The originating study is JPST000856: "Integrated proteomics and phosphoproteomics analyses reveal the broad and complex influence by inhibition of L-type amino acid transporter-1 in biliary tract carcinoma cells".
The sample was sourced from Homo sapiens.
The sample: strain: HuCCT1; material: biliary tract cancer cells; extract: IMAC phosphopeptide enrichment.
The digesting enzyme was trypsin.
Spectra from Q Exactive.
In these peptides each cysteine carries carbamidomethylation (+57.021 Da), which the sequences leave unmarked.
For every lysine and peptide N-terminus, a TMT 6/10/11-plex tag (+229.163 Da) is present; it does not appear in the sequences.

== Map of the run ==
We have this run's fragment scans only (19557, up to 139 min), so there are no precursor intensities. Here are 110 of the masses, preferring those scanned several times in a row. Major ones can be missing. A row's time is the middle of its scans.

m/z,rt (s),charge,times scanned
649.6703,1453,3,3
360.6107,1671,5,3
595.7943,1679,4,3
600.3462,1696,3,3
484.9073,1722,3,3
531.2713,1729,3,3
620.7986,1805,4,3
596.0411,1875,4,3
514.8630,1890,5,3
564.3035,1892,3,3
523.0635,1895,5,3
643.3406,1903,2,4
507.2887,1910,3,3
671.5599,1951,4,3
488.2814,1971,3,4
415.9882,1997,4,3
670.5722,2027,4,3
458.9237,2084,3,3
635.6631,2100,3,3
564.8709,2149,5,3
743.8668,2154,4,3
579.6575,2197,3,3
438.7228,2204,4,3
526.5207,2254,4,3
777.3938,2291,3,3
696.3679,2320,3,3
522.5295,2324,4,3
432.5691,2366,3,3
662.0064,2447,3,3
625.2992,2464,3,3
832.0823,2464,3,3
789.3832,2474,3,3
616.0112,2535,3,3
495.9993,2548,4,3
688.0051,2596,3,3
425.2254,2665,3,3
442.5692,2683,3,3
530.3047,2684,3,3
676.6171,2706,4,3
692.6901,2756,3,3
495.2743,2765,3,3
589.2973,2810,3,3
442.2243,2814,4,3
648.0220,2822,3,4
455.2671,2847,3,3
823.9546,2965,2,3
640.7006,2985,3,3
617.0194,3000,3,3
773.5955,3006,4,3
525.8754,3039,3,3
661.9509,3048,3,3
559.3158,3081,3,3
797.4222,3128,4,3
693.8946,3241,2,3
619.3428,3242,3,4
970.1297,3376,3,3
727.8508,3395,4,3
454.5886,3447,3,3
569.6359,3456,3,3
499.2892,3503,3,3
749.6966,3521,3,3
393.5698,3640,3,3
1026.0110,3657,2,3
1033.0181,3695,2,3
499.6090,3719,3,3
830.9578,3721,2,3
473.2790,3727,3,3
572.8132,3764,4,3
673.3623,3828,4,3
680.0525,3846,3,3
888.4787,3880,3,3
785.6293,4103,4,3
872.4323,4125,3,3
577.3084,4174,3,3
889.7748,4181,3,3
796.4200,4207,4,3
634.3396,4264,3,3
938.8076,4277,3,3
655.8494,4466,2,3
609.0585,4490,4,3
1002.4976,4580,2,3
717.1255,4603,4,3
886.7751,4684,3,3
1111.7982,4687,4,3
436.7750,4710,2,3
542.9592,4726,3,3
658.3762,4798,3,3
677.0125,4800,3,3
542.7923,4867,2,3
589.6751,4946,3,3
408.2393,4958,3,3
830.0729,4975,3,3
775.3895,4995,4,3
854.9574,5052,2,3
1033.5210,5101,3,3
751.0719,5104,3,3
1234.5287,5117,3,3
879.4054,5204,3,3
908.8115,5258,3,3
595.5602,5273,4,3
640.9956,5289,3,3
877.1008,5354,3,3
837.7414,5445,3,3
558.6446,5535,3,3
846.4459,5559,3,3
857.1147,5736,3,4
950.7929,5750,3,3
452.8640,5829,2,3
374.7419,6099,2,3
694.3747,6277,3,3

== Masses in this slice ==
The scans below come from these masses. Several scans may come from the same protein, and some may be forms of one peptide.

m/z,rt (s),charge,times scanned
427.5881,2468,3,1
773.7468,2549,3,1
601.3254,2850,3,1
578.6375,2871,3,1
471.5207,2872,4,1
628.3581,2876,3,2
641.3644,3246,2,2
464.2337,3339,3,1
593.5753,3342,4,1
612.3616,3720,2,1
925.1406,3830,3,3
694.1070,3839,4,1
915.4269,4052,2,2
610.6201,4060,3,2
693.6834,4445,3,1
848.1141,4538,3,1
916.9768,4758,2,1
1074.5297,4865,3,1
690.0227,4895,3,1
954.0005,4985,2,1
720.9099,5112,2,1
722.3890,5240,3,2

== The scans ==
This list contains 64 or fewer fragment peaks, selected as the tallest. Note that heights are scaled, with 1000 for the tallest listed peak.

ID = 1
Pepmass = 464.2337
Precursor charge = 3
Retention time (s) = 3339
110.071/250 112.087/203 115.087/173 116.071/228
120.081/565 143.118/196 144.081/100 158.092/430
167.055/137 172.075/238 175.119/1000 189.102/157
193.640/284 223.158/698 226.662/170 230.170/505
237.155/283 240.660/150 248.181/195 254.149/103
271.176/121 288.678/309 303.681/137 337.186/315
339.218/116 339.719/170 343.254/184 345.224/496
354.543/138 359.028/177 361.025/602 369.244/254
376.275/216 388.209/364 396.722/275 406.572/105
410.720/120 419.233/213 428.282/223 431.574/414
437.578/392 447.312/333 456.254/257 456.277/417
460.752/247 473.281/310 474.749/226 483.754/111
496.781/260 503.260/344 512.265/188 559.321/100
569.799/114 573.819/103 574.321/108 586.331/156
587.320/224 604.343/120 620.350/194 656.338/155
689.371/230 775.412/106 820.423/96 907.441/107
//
Best candidate: RSMS(ph)FQGIR
Estimated probability: 99%
Alternative assignments: none in contention
Source protein: Desmoplakin (DSP, P15924)
Annotation:
R-17 immonium: 112.087
F immonium: 120.081
y1-17: 158.092
y1: 175.119
b1^2+: 193.640
cleaved tag: 230.170
b2^2+: 237.155
y2-17: 271.176
b4-98^2+: 337.186
y3: 345.224
b5-98^2+: 410.720
precursor-98^3+: 431.574
y4-17: 456.254
b2-17: 456.277
y4: 473.281
b6-98^2+: 474.749
b7-98^2+: 503.260
b3-18: 586.331
b3-17: 587.320
b3: 604.343
y5: 620.350
y6-98: 689.371
y8-98: 907.441

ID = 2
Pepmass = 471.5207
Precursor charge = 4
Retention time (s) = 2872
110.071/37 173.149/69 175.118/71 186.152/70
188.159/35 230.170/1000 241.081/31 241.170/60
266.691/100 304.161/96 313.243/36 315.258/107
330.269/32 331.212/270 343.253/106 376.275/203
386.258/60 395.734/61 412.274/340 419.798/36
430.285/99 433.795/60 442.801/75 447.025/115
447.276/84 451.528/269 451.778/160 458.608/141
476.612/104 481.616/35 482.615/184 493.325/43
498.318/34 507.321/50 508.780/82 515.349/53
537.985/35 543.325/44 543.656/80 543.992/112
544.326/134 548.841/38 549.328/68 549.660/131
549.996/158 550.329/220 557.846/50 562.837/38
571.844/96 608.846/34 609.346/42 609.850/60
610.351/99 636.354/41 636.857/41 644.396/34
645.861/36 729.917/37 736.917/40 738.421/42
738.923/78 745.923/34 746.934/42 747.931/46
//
Best candidate: IS(ph)PKEEERK
Estimated probability: 99%
Alternative assignments: none in contention
Source protein: Protein phosphatase 1 regulatory subunit 12A (PPP1R12A, O14974)
Annotation:
cleaved tag: 230.170
y2^2+: 266.691
a1: 315.258
y3^2+: 331.212
b1: 343.253
y1: 376.275
y4^2+: 395.734
b2-98: 412.274
b4-98^2+: 433.795
precursor-98^4+: 447.025
precursor-98^4+ isotope: 447.276
y7^3+: 458.608
b5-98^2+: 498.318
y2-17: 515.349
b6-98^2+: 562.837
y3-17: 644.396

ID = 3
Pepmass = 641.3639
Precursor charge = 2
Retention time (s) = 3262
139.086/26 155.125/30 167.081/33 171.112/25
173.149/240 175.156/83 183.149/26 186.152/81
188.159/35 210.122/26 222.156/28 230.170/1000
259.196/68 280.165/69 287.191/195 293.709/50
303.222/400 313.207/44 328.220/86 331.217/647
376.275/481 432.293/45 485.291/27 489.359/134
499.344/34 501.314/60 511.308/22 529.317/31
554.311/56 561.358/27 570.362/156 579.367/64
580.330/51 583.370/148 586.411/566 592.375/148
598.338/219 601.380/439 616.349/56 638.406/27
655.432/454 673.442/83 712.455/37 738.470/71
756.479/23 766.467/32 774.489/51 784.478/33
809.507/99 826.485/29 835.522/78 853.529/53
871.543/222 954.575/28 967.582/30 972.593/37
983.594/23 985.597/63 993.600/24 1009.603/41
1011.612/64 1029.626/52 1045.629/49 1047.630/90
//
Best candidate: TPTS(ph)PLK
Estimated probability: 80%
Alternative assignments: T(ph)PTSPLK, 20%
The fragments leave the site open.
Source protein: Protein phosphatase 1 regulatory subunit 12A (PPP1R12A, O14974) (or a close relative)
Annotation, assuming the first:
cleaved tag: 230.170
a1: 303.222
y4-98^2+: 328.220
b1: 331.217
y1: 376.275
y2: 489.359
b3-18: 511.308
b3: 529.317
y3: 586.411
precursor-98^2+: 592.375
b4-98: 598.338
y4-98: 655.432
y5-98: 756.479
y6-98: 853.529

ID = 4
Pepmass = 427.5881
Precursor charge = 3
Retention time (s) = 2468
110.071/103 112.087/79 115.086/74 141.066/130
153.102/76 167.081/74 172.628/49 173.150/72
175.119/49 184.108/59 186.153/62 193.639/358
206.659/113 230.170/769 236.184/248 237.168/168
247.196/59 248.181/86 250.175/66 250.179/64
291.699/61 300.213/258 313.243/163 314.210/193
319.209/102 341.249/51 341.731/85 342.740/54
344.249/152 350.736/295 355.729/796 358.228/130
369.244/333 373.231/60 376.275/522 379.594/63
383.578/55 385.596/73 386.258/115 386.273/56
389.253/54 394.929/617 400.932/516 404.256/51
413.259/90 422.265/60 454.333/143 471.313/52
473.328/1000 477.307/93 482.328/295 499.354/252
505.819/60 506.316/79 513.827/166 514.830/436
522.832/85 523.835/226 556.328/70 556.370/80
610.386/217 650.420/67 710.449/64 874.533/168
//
Best candidate: unassigned

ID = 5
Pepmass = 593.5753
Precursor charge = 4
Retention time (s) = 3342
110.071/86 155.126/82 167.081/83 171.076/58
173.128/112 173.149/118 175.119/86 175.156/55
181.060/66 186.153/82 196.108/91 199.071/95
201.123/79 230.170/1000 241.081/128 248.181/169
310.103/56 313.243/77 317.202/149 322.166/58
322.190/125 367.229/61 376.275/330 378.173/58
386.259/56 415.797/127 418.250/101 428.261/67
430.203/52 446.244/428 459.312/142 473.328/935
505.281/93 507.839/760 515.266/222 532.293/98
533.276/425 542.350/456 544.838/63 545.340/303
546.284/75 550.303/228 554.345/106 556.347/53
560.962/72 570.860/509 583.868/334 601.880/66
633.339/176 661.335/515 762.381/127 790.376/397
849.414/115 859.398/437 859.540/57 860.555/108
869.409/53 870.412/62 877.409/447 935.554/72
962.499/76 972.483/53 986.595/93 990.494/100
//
Best candidate: SESQESLVTS(ph)PSKPK
Estimated probability: 95%
Alternative assignments: none in contention
Source protein: Putative Polycomb group protein ASXL2 (ASXL2, Q76L83)
Annotation:
int(SL-28): 173.128
int(SL): 201.123
cleaved tag: 230.170
b1: 317.202
y1: 376.275
y3^2+: 415.797
a2: 418.250
b2: 446.244
y4^2+: 459.312
y2: 473.328
a3: 505.281
y5^2+: 507.839
b3-18: 515.266
b3: 533.276
y6-98^2+: 542.350
a4: 633.339
b4: 661.335
a5: 762.381
b5: 790.376
a6: 849.414
b6-18: 859.398
b6: 877.409
a7: 962.499
b7-18: 972.483
b7: 990.494

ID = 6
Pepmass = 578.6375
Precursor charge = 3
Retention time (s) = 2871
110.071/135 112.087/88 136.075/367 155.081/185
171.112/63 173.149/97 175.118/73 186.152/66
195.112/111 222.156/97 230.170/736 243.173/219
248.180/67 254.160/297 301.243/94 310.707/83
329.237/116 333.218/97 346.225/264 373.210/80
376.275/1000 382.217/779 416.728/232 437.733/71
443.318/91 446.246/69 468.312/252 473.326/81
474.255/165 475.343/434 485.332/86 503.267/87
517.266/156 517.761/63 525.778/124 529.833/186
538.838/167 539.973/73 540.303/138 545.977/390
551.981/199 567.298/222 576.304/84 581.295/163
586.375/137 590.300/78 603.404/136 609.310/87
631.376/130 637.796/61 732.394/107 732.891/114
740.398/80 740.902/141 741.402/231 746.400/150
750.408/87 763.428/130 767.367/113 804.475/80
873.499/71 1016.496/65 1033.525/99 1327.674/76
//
Best candidate: VRYDS(ph)SNQVK
Estimated probability: 99%
Alternative assignments: none in contention
Source protein: Methyl-CpG-binding domain protein 3 (MBD3, O95983)
Annotation:
R-17 immonium: 112.087
Y immonium: 136.075
cleaved tag: 230.170
b2^2+: 243.173
a1: 301.243
b1: 329.237
b4-18^2+: 373.210
y1: 376.275
b4^2+: 382.217
b5-98^2+: 416.728
b2-17: 468.312
y2: 475.343
b7-98^2+: 517.266
precursor-98^3+: 545.977
b8-98^2+: 581.295
y3-17: 586.375
y3: 603.404
b3-17: 631.376
b4-17: 746.400
b4: 763.428
y5: 804.475
y6-98: 873.499
b7-98: 1033.525

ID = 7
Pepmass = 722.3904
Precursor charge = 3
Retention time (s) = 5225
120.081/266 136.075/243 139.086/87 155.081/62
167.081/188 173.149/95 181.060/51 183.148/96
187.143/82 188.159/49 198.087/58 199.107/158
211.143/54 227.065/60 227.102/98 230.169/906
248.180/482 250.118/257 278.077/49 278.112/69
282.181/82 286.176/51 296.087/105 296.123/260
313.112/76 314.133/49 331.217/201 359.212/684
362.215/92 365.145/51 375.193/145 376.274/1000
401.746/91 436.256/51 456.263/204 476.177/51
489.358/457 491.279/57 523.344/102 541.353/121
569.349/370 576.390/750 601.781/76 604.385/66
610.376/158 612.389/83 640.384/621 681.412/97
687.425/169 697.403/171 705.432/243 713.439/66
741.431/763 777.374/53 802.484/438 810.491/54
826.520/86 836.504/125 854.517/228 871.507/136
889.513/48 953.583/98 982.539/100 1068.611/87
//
Best candidate: EPLATLVDQS(ph)PESLK
Estimated probability: 99%
Alternative assignments: none in contention
Source protein: Putative Polycomb group protein ASXL2 (ASXL2, Q76L83)
Annotation:
int(PL-28): 183.148
int(PE-28): 199.107
int(PL): 211.143
int(PE): 227.102
cleaved tag: 230.169
int(PLA): 282.181
int(LAT): 286.176
int(PES-18): 296.123
int(PES): 314.133
a1: 331.217
b1: 359.212
y1: 376.274
y5^2+: 401.746
y6-98^2+: 436.256
b2: 456.263
y2: 489.358
a3: 541.353
b3: 569.349
y3: 576.390
a4: 612.389
b4: 640.384
y4-18: 687.425
y4: 705.432
a5: 713.439
b5: 741.431
y5: 802.484
a6: 826.520
b6-18: 836.504
b6: 854.517
y6-98: 871.507
b7: 953.583
b8: 1068.611

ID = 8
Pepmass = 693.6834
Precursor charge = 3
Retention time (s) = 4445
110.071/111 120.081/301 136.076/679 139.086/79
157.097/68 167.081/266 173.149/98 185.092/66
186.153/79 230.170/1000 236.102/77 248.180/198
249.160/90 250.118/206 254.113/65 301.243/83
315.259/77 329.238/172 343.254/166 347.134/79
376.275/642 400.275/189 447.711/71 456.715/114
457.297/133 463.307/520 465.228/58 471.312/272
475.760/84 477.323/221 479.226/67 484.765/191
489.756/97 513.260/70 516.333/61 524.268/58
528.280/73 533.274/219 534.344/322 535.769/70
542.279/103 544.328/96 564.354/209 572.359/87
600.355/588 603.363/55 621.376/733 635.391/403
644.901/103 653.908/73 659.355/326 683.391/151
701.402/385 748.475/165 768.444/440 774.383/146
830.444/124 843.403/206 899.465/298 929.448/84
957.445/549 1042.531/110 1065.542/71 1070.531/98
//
Best candidate: INSDDS(ph)NLYLTASK
Estimated probability: 99%
Alternative assignments: none in contention
Source protein: Ras-related protein Rab-34 (RAB34, Q9BZG1)
Annotation:
Y immonium: 136.076
cleaved tag: 230.170
a1: 315.259
b1: 343.254
y1: 376.275
b2: 457.297
y2: 463.307
a3: 516.333
y3: 534.344
b3: 544.328
y4: 635.391
b4: 659.355
y5: 748.475
b5: 774.383
b6-98: 843.403
b7-98: 957.445
b8-98: 1070.531

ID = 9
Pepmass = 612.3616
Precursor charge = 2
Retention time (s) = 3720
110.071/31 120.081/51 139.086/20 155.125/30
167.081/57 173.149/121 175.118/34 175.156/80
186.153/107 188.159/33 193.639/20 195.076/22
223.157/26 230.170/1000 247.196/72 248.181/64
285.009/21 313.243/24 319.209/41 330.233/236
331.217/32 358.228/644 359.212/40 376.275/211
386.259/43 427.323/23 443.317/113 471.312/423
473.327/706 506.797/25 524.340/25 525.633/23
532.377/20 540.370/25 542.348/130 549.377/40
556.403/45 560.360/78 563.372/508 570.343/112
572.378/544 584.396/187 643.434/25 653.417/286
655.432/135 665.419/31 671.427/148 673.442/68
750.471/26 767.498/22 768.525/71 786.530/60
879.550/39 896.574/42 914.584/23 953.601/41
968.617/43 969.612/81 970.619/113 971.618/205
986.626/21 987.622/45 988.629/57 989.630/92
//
Best candidate: AGLIPS(ph)K
Estimated probability: 75%
Alternative assignments: AGLIS(ph)PK, 20%
These differ by one swap of neighbours.
Source protein: MAGUK p55 subfamily member 3 (MPP3, Q13368) (or a close relative), if the peptide is right
Annotation, assuming the first:
cleaved tag: 230.170
a2: 330.233
b2: 358.228
y1: 376.275
a3: 443.317
b3: 471.312
y3-98: 542.348
a4: 556.403
precursor-98^2+: 563.372
b4: 584.396
y4-98: 655.432
b6-98: 750.471
y5-98: 768.525

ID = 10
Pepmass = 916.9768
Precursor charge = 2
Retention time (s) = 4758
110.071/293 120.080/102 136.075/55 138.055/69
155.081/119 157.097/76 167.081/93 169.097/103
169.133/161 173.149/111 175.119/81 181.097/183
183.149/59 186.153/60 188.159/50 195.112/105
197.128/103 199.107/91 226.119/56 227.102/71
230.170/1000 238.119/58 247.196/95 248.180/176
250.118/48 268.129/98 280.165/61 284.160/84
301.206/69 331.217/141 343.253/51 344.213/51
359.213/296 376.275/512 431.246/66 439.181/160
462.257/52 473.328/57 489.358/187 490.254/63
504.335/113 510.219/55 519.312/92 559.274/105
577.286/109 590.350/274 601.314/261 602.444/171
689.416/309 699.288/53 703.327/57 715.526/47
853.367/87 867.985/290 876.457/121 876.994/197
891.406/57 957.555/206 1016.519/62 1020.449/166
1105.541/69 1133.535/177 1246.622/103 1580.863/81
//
Best candidate: EMSGS(ph)TSELLIK
Estimated probability: 45%
Alternative assignments: EMSGSTS(ph)ELLIK, 30%; EMSGST(ph)SELLIK, 15%; EMS(ph)GSTSELLIK, 5%
The fragments leave the site open.
Source protein: E3 ubiquitin-protein ligase RAD18 (RAD18, Q9NS91)
Annotation, assuming the first:
cleaved tag: 230.170
a1: 331.217
b1: 359.213
y1: 376.275
a2: 462.257
y2: 489.358
b2: 490.254
b3-18: 559.274
b3: 577.286
y3: 602.444
b5-98: 703.327
y4: 715.526
precursor-98^2+: 867.985
b7-98: 891.406
b8-98: 1020.449
b9-98: 1133.535
b10-98: 1246.622

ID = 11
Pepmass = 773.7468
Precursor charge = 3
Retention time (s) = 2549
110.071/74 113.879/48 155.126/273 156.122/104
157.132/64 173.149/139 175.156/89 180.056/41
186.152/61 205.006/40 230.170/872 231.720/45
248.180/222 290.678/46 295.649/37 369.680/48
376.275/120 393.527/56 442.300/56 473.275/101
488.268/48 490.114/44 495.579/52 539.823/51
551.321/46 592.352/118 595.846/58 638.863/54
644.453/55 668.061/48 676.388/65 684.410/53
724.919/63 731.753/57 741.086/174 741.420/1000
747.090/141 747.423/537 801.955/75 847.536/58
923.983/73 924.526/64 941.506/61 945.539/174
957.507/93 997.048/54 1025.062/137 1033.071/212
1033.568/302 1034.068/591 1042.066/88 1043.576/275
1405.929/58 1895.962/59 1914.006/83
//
Best candidate: GKEGDS(ph)EKESEK
Estimated probability: 90%
Alternative assignments: none in contention
Source protein: SWI/SNF complex subunit SMARCC2 (SMARCC2, Q8TAQ2)
Annotation:
cleaved tag: 230.170
y1: 376.275
b5^2+: 473.275
y5^2+: 539.823
y3: 592.352
y7-98^2+: 638.863
b2: 644.453
precursor-98^3+: 741.086
b5: 945.539

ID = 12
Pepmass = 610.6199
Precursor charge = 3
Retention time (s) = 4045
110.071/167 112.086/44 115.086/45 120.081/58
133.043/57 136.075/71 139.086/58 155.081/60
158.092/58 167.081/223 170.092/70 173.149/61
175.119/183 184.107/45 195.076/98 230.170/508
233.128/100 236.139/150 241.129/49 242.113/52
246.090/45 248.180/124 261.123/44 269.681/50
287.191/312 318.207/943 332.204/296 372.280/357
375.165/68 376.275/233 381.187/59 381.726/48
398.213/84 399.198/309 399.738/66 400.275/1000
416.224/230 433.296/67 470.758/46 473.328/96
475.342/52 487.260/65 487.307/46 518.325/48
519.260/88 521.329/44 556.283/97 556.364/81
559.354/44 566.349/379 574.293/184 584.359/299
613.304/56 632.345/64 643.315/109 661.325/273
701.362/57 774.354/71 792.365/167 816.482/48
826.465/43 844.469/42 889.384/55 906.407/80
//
Best candidate: GLPS(ph)PYNMSSAPGSR
Estimated probability: 98%
Alternative assignments: none in contention
Source protein: Desmoplakin (DSP, P15924)
Annotation:
R-17 immonium: 112.086
Y immonium: 136.075
int(PG): 155.081
y1-17: 158.092
y1: 175.119
cleaved tag: 230.170
int(PY-28): 233.128
int(PGS): 242.113
int(NM): 246.090
int(PY): 261.123
b1: 287.191
a2: 372.280
int(PYN): 375.165
y4-18: 398.213
y4-17: 399.198
b2: 400.275
y4: 416.224
y5: 487.260
y6-18: 556.283
b4-98: 566.349
y6: 574.293
y7-18: 643.315
y7: 661.325
y8-18: 774.354
y8: 792.365
b6-98: 826.465
y9-17: 889.384
y9: 906.407

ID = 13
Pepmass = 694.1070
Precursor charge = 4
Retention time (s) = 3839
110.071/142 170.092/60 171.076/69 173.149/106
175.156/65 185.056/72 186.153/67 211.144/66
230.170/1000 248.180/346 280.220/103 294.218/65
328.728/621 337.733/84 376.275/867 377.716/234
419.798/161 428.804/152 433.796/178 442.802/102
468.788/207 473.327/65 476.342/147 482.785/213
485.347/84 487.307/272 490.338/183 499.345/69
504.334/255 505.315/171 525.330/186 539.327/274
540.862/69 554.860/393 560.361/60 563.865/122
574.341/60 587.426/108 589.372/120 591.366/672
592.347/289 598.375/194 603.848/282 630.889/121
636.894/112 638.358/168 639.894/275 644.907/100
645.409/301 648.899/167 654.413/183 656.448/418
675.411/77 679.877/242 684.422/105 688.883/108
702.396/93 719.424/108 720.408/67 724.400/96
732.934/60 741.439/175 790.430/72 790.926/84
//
Best candidate: KS(ph)PLIESTANMDNNQSQK picked at isotope +1
Estimated probability: 99%
Alternative assignments: none in contention
Source protein: Protein phosphatase 1 regulatory subunit 12A (PPP1R12A, O14974)
Annotation:
int(PL): 211.144
cleaved tag: 230.170
b1^2+: 294.218
b2-98^2+: 328.728
y1: 376.275
b2^2+: 377.716
b4-98^2+: 433.796
b4^2+: 482.785
y2-17: 487.307
b5-98^2+: 490.338
y2: 504.334
b5^2+: 539.327
b6-98^2+: 554.860
y3-17: 574.341
b1: 587.426
y3: 591.366
b7-98^2+: 598.375
b6^2+: 603.848
b7-18^2+: 638.358
b8-98^2+: 648.899
b2-98: 656.448
b9-98^2+: 684.422
b8-18^2+: 688.883
y4-17: 702.396
y4: 719.424
b9-18^2+: 724.400
b10-98^2+: 741.439
b10^2+: 790.430
b10^2+ isotope: 790.926

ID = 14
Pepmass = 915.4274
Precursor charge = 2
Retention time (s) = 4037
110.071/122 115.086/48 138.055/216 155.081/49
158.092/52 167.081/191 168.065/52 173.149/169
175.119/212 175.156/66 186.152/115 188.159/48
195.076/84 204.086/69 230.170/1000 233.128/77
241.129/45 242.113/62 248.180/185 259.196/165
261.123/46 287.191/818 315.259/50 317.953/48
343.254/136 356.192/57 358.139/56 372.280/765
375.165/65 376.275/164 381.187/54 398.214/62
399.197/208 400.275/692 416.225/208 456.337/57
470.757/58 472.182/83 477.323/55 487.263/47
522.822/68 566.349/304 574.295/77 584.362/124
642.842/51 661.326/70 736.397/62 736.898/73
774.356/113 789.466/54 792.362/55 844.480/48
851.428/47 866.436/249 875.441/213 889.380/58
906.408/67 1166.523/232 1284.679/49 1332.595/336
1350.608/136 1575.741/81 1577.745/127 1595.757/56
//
Same neutral mass as scan 12, in a different charge state and at about the same time. The peaks in common include that scan's b2, y1, y4, y5, y6, y7, y8 and y9.
Best candidate: GLPS(ph)PYNMSSAPGSR
Estimated probability: 99%
Alternative assignments: none in contention
Source protein: Desmoplakin (DSP, P15924)
Annotation:
int(PG): 155.081
y1-17: 158.092
y1: 175.119
cleaved tag: 230.170
int(PY-28): 233.128
int(PGS): 242.113
a1: 259.196
int(PY): 261.123
b1: 287.191
a2: 372.280
int(PYN): 375.165
y4-18: 398.214
y4-17: 399.197
b2: 400.275
y4: 416.225
y5: 487.263
b4-98: 566.349
y6: 574.295
y7: 661.326
y8-18: 774.356
y8: 792.362
precursor-98^2+: 866.436
y9-17: 889.380
y9: 906.408
y11: 1166.523
y13-98: 1332.595

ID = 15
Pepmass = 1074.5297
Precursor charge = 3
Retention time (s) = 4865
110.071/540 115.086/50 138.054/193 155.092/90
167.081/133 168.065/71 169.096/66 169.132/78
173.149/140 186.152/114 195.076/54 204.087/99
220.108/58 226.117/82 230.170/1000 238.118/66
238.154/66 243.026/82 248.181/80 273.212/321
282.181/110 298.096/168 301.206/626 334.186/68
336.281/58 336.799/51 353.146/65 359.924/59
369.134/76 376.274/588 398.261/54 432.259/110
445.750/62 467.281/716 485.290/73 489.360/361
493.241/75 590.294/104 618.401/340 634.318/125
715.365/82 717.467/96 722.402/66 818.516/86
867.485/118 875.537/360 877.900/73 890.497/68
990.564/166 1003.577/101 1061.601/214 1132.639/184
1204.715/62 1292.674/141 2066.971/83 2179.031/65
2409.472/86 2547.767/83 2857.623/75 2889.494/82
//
Best candidate: APSPT(ph)GPALISGAS(ph)PVHCAADGTVELK
Estimated probability: 45%
Alternative assignments: APS(ph)PTGPALISGAS(ph)PVHCAADGTVELK, 20%; APSPT(ph)GPALIS(ph)GASPVHCAADGTVELK, 20%; APS(ph)PTGPALIS(ph)GASPVHCAADGTVELK, 10%
The fragments leave the site open.
Source protein: Putative Polycomb group protein ASXL2 (ASXL2, Q76L83)
Annotation, assuming the first:
H immonium: 110.071
int(PA): 169.096
int(GPA): 226.117
cleaved tag: 230.170
a1: 273.212
int(PAL): 282.181
int(HC): 298.096
b1: 301.206
int(PVH): 334.186
int(HCA): 369.134
y1: 376.274
b2: 398.261
b3-18: 467.281
b3: 485.290
y2: 489.360
y3: 618.401
y11^2+: 715.365
y4: 717.467
b6-98: 722.402
y5: 818.516
y6: 875.537
b8-98: 890.497
y7: 990.564
b9-98: 1003.577
y8: 1061.601
y9: 1132.639
y10: 1292.674

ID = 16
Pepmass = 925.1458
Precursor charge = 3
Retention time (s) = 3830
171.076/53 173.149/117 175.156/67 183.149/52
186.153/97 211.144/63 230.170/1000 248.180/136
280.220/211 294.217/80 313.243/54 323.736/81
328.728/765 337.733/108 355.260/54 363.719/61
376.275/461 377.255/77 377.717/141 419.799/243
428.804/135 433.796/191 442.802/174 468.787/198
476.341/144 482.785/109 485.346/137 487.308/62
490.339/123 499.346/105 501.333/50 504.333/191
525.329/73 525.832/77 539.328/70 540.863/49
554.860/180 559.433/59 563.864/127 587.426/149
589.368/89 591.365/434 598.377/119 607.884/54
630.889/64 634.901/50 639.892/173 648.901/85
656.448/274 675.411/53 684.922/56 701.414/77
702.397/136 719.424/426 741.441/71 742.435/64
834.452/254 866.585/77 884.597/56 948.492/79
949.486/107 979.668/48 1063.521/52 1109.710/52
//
Best candidate: KS(ph)PLIESTANMDNNQSQK picked at isotope +1
Estimated probability: 90%
Alternative assignments: none in contention
Source protein: Protein phosphatase 1 regulatory subunit 12A (PPP1R12A, O14974)
Annotation:
int(PL-28): 183.149
int(PL): 211.144
cleaved tag: 230.170
b1^2+: 294.217
b2-98^2+: 328.728
y1: 376.275
b3-98^2+: 377.255
b2^2+: 377.717
b4-98^2+: 433.796
b4^2+: 482.785
y2-17: 487.308
b5-98^2+: 490.339
y2: 504.333
b5^2+: 539.328
b6-98^2+: 554.860
a1: 559.433
b1: 587.426
y3: 591.365
b7-98^2+: 598.377
b8-98^2+: 648.901
b2-98: 656.448
y4-18: 701.414
y4-17: 702.397
y4: 719.424
b10-98^2+: 741.441
b3-17: 834.452
b4-98: 866.585
b5-98: 979.668

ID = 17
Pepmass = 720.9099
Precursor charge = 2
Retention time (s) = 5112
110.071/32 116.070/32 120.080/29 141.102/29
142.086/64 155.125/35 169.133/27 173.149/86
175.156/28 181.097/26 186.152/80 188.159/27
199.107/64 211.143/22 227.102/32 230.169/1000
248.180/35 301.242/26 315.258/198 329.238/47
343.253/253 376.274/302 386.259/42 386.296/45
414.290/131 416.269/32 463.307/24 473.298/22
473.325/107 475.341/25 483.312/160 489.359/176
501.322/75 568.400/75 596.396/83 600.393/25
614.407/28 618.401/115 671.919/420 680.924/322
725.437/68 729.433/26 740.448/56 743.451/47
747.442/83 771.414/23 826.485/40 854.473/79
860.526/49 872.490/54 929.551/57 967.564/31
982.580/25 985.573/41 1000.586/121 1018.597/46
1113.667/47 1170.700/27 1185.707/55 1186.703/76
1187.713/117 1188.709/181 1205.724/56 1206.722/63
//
Best candidate: LAS(ph)LEELK
Estimated probability: 99%
Alternative assignments: none in contention
Source protein: Desmoplakin (DSP, P15924)
Annotation:
cleaved tag: 230.169
a1: 315.258
b1: 343.253
y1: 376.274
a2: 386.296
b2: 414.290
b3-98: 483.312
y2: 489.359
b4-98: 596.396
y3-18: 600.393
y3: 618.401
precursor-98^2+: 671.919
b5-98: 725.437
y4-18: 729.433
y4: 747.442
b6-98: 854.473
y5: 860.526
y6-98: 929.551
b7-98: 967.564
y7-98: 1000.586

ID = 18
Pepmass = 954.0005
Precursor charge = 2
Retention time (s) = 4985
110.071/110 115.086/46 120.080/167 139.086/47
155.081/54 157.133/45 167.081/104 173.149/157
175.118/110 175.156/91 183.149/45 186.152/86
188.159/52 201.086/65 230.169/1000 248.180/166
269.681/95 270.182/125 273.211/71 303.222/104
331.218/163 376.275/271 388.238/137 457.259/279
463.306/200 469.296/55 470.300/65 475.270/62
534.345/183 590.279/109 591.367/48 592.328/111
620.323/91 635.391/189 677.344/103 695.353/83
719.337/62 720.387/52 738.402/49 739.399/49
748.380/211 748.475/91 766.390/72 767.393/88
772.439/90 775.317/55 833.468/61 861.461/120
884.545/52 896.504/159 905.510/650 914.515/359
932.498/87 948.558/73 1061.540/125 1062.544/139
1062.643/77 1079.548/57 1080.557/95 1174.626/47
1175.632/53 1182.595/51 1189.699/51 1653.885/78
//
Best candidate: TGS(ph)YGALAEITASK
Estimated probability: 99%
Alternative assignments: none in contention
Source protein: Protein phosphatase 1 regulatory subunit 12A (PPP1R12A, O14974)
Annotation:
cleaved tag: 230.169
a1: 303.222
b1: 331.218
y1: 376.275
b2: 388.238
b3-98: 457.259
y2: 463.306
y3: 534.345
b4-98: 620.323
y4: 635.391
b5-98: 677.344
b6-98: 748.380
y5: 748.475
b5: 775.317
b7-98: 861.461
b8-98: 932.498
y7: 948.558
b9-98: 1061.540
b9-98 isotope: 1062.544
b10-98: 1174.626
b10-98 isotope: 1175.632
y10: 1189.699

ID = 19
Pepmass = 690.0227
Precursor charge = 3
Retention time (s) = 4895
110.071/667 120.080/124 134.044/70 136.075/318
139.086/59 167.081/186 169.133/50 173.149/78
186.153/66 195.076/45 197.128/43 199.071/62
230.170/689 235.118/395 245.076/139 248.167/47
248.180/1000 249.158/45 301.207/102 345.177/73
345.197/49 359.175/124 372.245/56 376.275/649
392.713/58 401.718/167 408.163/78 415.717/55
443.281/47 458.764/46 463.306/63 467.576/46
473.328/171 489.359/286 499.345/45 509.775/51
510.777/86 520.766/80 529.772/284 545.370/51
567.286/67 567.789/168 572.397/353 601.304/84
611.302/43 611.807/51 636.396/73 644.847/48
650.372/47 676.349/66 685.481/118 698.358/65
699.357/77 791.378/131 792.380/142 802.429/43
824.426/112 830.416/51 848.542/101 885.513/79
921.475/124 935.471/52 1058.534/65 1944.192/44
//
Best candidate: none found

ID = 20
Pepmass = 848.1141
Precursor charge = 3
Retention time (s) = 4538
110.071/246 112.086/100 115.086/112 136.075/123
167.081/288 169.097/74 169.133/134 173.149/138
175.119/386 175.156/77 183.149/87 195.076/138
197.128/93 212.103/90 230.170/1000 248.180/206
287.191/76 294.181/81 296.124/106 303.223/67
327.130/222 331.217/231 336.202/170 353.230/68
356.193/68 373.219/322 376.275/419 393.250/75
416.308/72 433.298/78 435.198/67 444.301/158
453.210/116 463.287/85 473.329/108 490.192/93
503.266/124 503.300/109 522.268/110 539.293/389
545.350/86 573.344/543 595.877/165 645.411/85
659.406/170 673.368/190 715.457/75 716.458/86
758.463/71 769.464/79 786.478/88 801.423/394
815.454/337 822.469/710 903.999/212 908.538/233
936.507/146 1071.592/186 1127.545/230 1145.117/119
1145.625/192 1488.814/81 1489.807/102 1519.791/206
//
Best candidate: TLEPVRPPVVPNDYVPS(ph)PTR
Estimated probability: 99%
Alternative assignments: none in contention
Source protein: Abl interactor 2 (ABI2, Q9NYB9)
Annotation:
R-17 immonium: 112.086
Y immonium: 136.075
int(PV-28): 169.133
y1: 175.119
int(PV): 197.128
int(PN): 212.103
cleaved tag: 230.170
int(PPV): 294.181
a1: 303.223
int(PND): 327.130
b1: 331.217
int(PVR): 353.230
y3-17: 356.193
y3: 373.219
int(PPVV): 393.250
a2: 416.308
b2: 444.301
b6^2+: 463.287
int(PNDY): 490.192
b7-17^2+: 503.300
y5-98: 539.293
a3: 545.350
b3: 573.344
b10^2+: 659.406
b5: 769.464
y7-98: 801.423
precursor-98^3+: 815.454
b13^2+: 822.469
b14^2+: 903.999
b6-17: 908.538
y17-98^2+: 936.507
y10-98: 1127.545
y14-98: 1519.791

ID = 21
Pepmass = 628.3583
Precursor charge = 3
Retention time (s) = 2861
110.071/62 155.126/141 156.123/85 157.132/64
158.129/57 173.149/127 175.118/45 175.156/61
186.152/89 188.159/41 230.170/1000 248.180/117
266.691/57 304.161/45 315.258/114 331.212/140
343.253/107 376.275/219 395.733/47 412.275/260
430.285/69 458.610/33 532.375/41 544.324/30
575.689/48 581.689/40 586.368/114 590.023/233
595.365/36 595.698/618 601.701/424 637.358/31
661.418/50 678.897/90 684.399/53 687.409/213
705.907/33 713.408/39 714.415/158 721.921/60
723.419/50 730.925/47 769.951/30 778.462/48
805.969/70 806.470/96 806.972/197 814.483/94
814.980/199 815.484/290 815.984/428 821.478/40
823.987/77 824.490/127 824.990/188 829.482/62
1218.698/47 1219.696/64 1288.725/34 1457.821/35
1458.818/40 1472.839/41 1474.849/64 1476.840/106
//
Same neutral mass as scan 2, at another charge and at about the same time. Recurring here: scan 2's b1, y1, y2^2+, y3^2+, y4^2+ and y7^3+.
Best candidate: IS(ph)PKEEERK
Estimated probability: 99%
Alternative assignments: none in contention
Source protein: Protein phosphatase 1 regulatory subunit 12A (PPP1R12A, O14974)
Annotation:
cleaved tag: 230.170
y2^2+: 266.691
a1: 315.258
y3^2+: 331.212
b1: 343.253
y1: 376.275
y4^2+: 395.733
b2-98: 412.275
y7^3+: 458.610
y2: 532.375
precursor-98^3+: 595.698
y3: 661.418
y7-17^2+: 678.897
y7^2+: 687.409
y8-98^2+: 721.921

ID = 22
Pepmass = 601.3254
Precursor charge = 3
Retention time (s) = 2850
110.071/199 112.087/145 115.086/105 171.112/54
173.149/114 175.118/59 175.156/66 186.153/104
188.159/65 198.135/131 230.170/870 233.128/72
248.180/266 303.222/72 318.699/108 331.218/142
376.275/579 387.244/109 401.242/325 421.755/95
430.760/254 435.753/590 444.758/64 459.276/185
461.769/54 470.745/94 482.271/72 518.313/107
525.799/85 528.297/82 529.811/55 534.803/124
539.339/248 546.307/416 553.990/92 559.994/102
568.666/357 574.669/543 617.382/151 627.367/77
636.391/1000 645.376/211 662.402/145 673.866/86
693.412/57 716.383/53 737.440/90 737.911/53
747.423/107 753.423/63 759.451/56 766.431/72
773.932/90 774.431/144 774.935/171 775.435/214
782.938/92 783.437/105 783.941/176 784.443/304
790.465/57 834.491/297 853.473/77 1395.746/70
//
Best candidate: TQSVRS(ph)PTPYK
Estimated probability: 99%
Alternative assignments: none in contention
Source protein: 1-phosphatidylinositol 3-phosphate 5-kinase (PIKFYVE, Q9Y2I7)
Annotation:
R-17 immonium: 112.087
cleaved tag: 230.170
a1: 303.222
y3^2+: 318.699
b1: 331.218
y1: 376.275
b5^2+: 401.242
b6-98^2+: 435.753
b2: 459.276
a3: 518.313
b3-18: 528.297
b8-98^2+: 534.803
y2: 539.339
b3: 546.307
precursor-98^3+: 568.666
a4: 617.382
b4-18: 627.367
y3: 636.391
b4: 645.376
y4: 737.440
b5-17: 784.443
y5: 834.491

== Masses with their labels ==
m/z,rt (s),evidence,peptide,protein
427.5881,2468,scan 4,unknown,-
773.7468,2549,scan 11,GKEGDS(ph)EKESEK,SMARCC2
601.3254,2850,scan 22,TQSVRS(ph)PTPYK,PIKFYVE
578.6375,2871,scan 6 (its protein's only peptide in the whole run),VRYDS(ph)SNQVK,MBD3 (rests on one peptide)
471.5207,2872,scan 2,IS(ph)PKEEERK,PPP1R12A
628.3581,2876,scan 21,IS(ph)PKEEERK,PPP1R12A
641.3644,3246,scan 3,TPTS(ph)PLK (site uncertain),PPP1R12A (or a close relative)
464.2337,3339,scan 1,RSMS(ph)FQGIR,DSP
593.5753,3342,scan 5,SESQESLVTS(ph)PSKPK,ASXL2
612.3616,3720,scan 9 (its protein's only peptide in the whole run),AGLIPS(ph)K (uncertain),"MPP3 (or a close relative), if the peptide is right (rests on one peptide)"
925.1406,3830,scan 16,KS(ph)PLIESTANMDNNQSQK picked at isotope +1,PPP1R12A
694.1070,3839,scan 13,KS(ph)PLIESTANMDNNQSQK picked at isotope +1,PPP1R12A
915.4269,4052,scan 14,GLPS(ph)PYNMSSAPGSR,DSP
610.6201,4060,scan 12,GLPS(ph)PYNMSSAPGSR,DSP
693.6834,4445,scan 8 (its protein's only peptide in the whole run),INSDDS(ph)NLYLTASK,RAB34 (rests on one peptide)
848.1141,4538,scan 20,TLEPVRPPVVPNDYVPS(ph)PTR,ABI2
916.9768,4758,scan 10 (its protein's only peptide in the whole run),EMSGS(ph)TSELLIK (site uncertain),RAD18 (rests on one peptide)
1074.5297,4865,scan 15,APSPT(ph)GPALISGAS(ph)PVHCAADGTVELK (site uncertain),ASXL2
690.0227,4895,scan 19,unknown,-
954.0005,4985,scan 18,TGS(ph)YGALAEITASK,PPP1R12A
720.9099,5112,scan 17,LAS(ph)LEELK,DSP
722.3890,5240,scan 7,EPLATLVDQS(ph)PESLK,ASXL2

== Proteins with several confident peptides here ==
- Scans 1, 12, 14 and 17: 3 peptides of Desmoplakin (DSP, P15924). These scans cover residues 1076-1083, 2206-2214 and 2812-2826 of its 2871 residues.
- Scans 2, 3, 13, 16, 18 and 21: 4 peptides of Protein phosphatase 1 regulatory subunit 12A (PPP1R12A, O14974). These scans cover residues 298-315, 406-412, 421-429 and 443-456 of its 1030 residues. 1 of the peptides could also come from a close relative.
- Scans 5, 7 and 15: 3 peptides of Putative Polycomb group protein ASXL2 (ASXL2, Q76L83). These scans cover residues 515-529, 553-567 and 832-858 of its 1435 residues.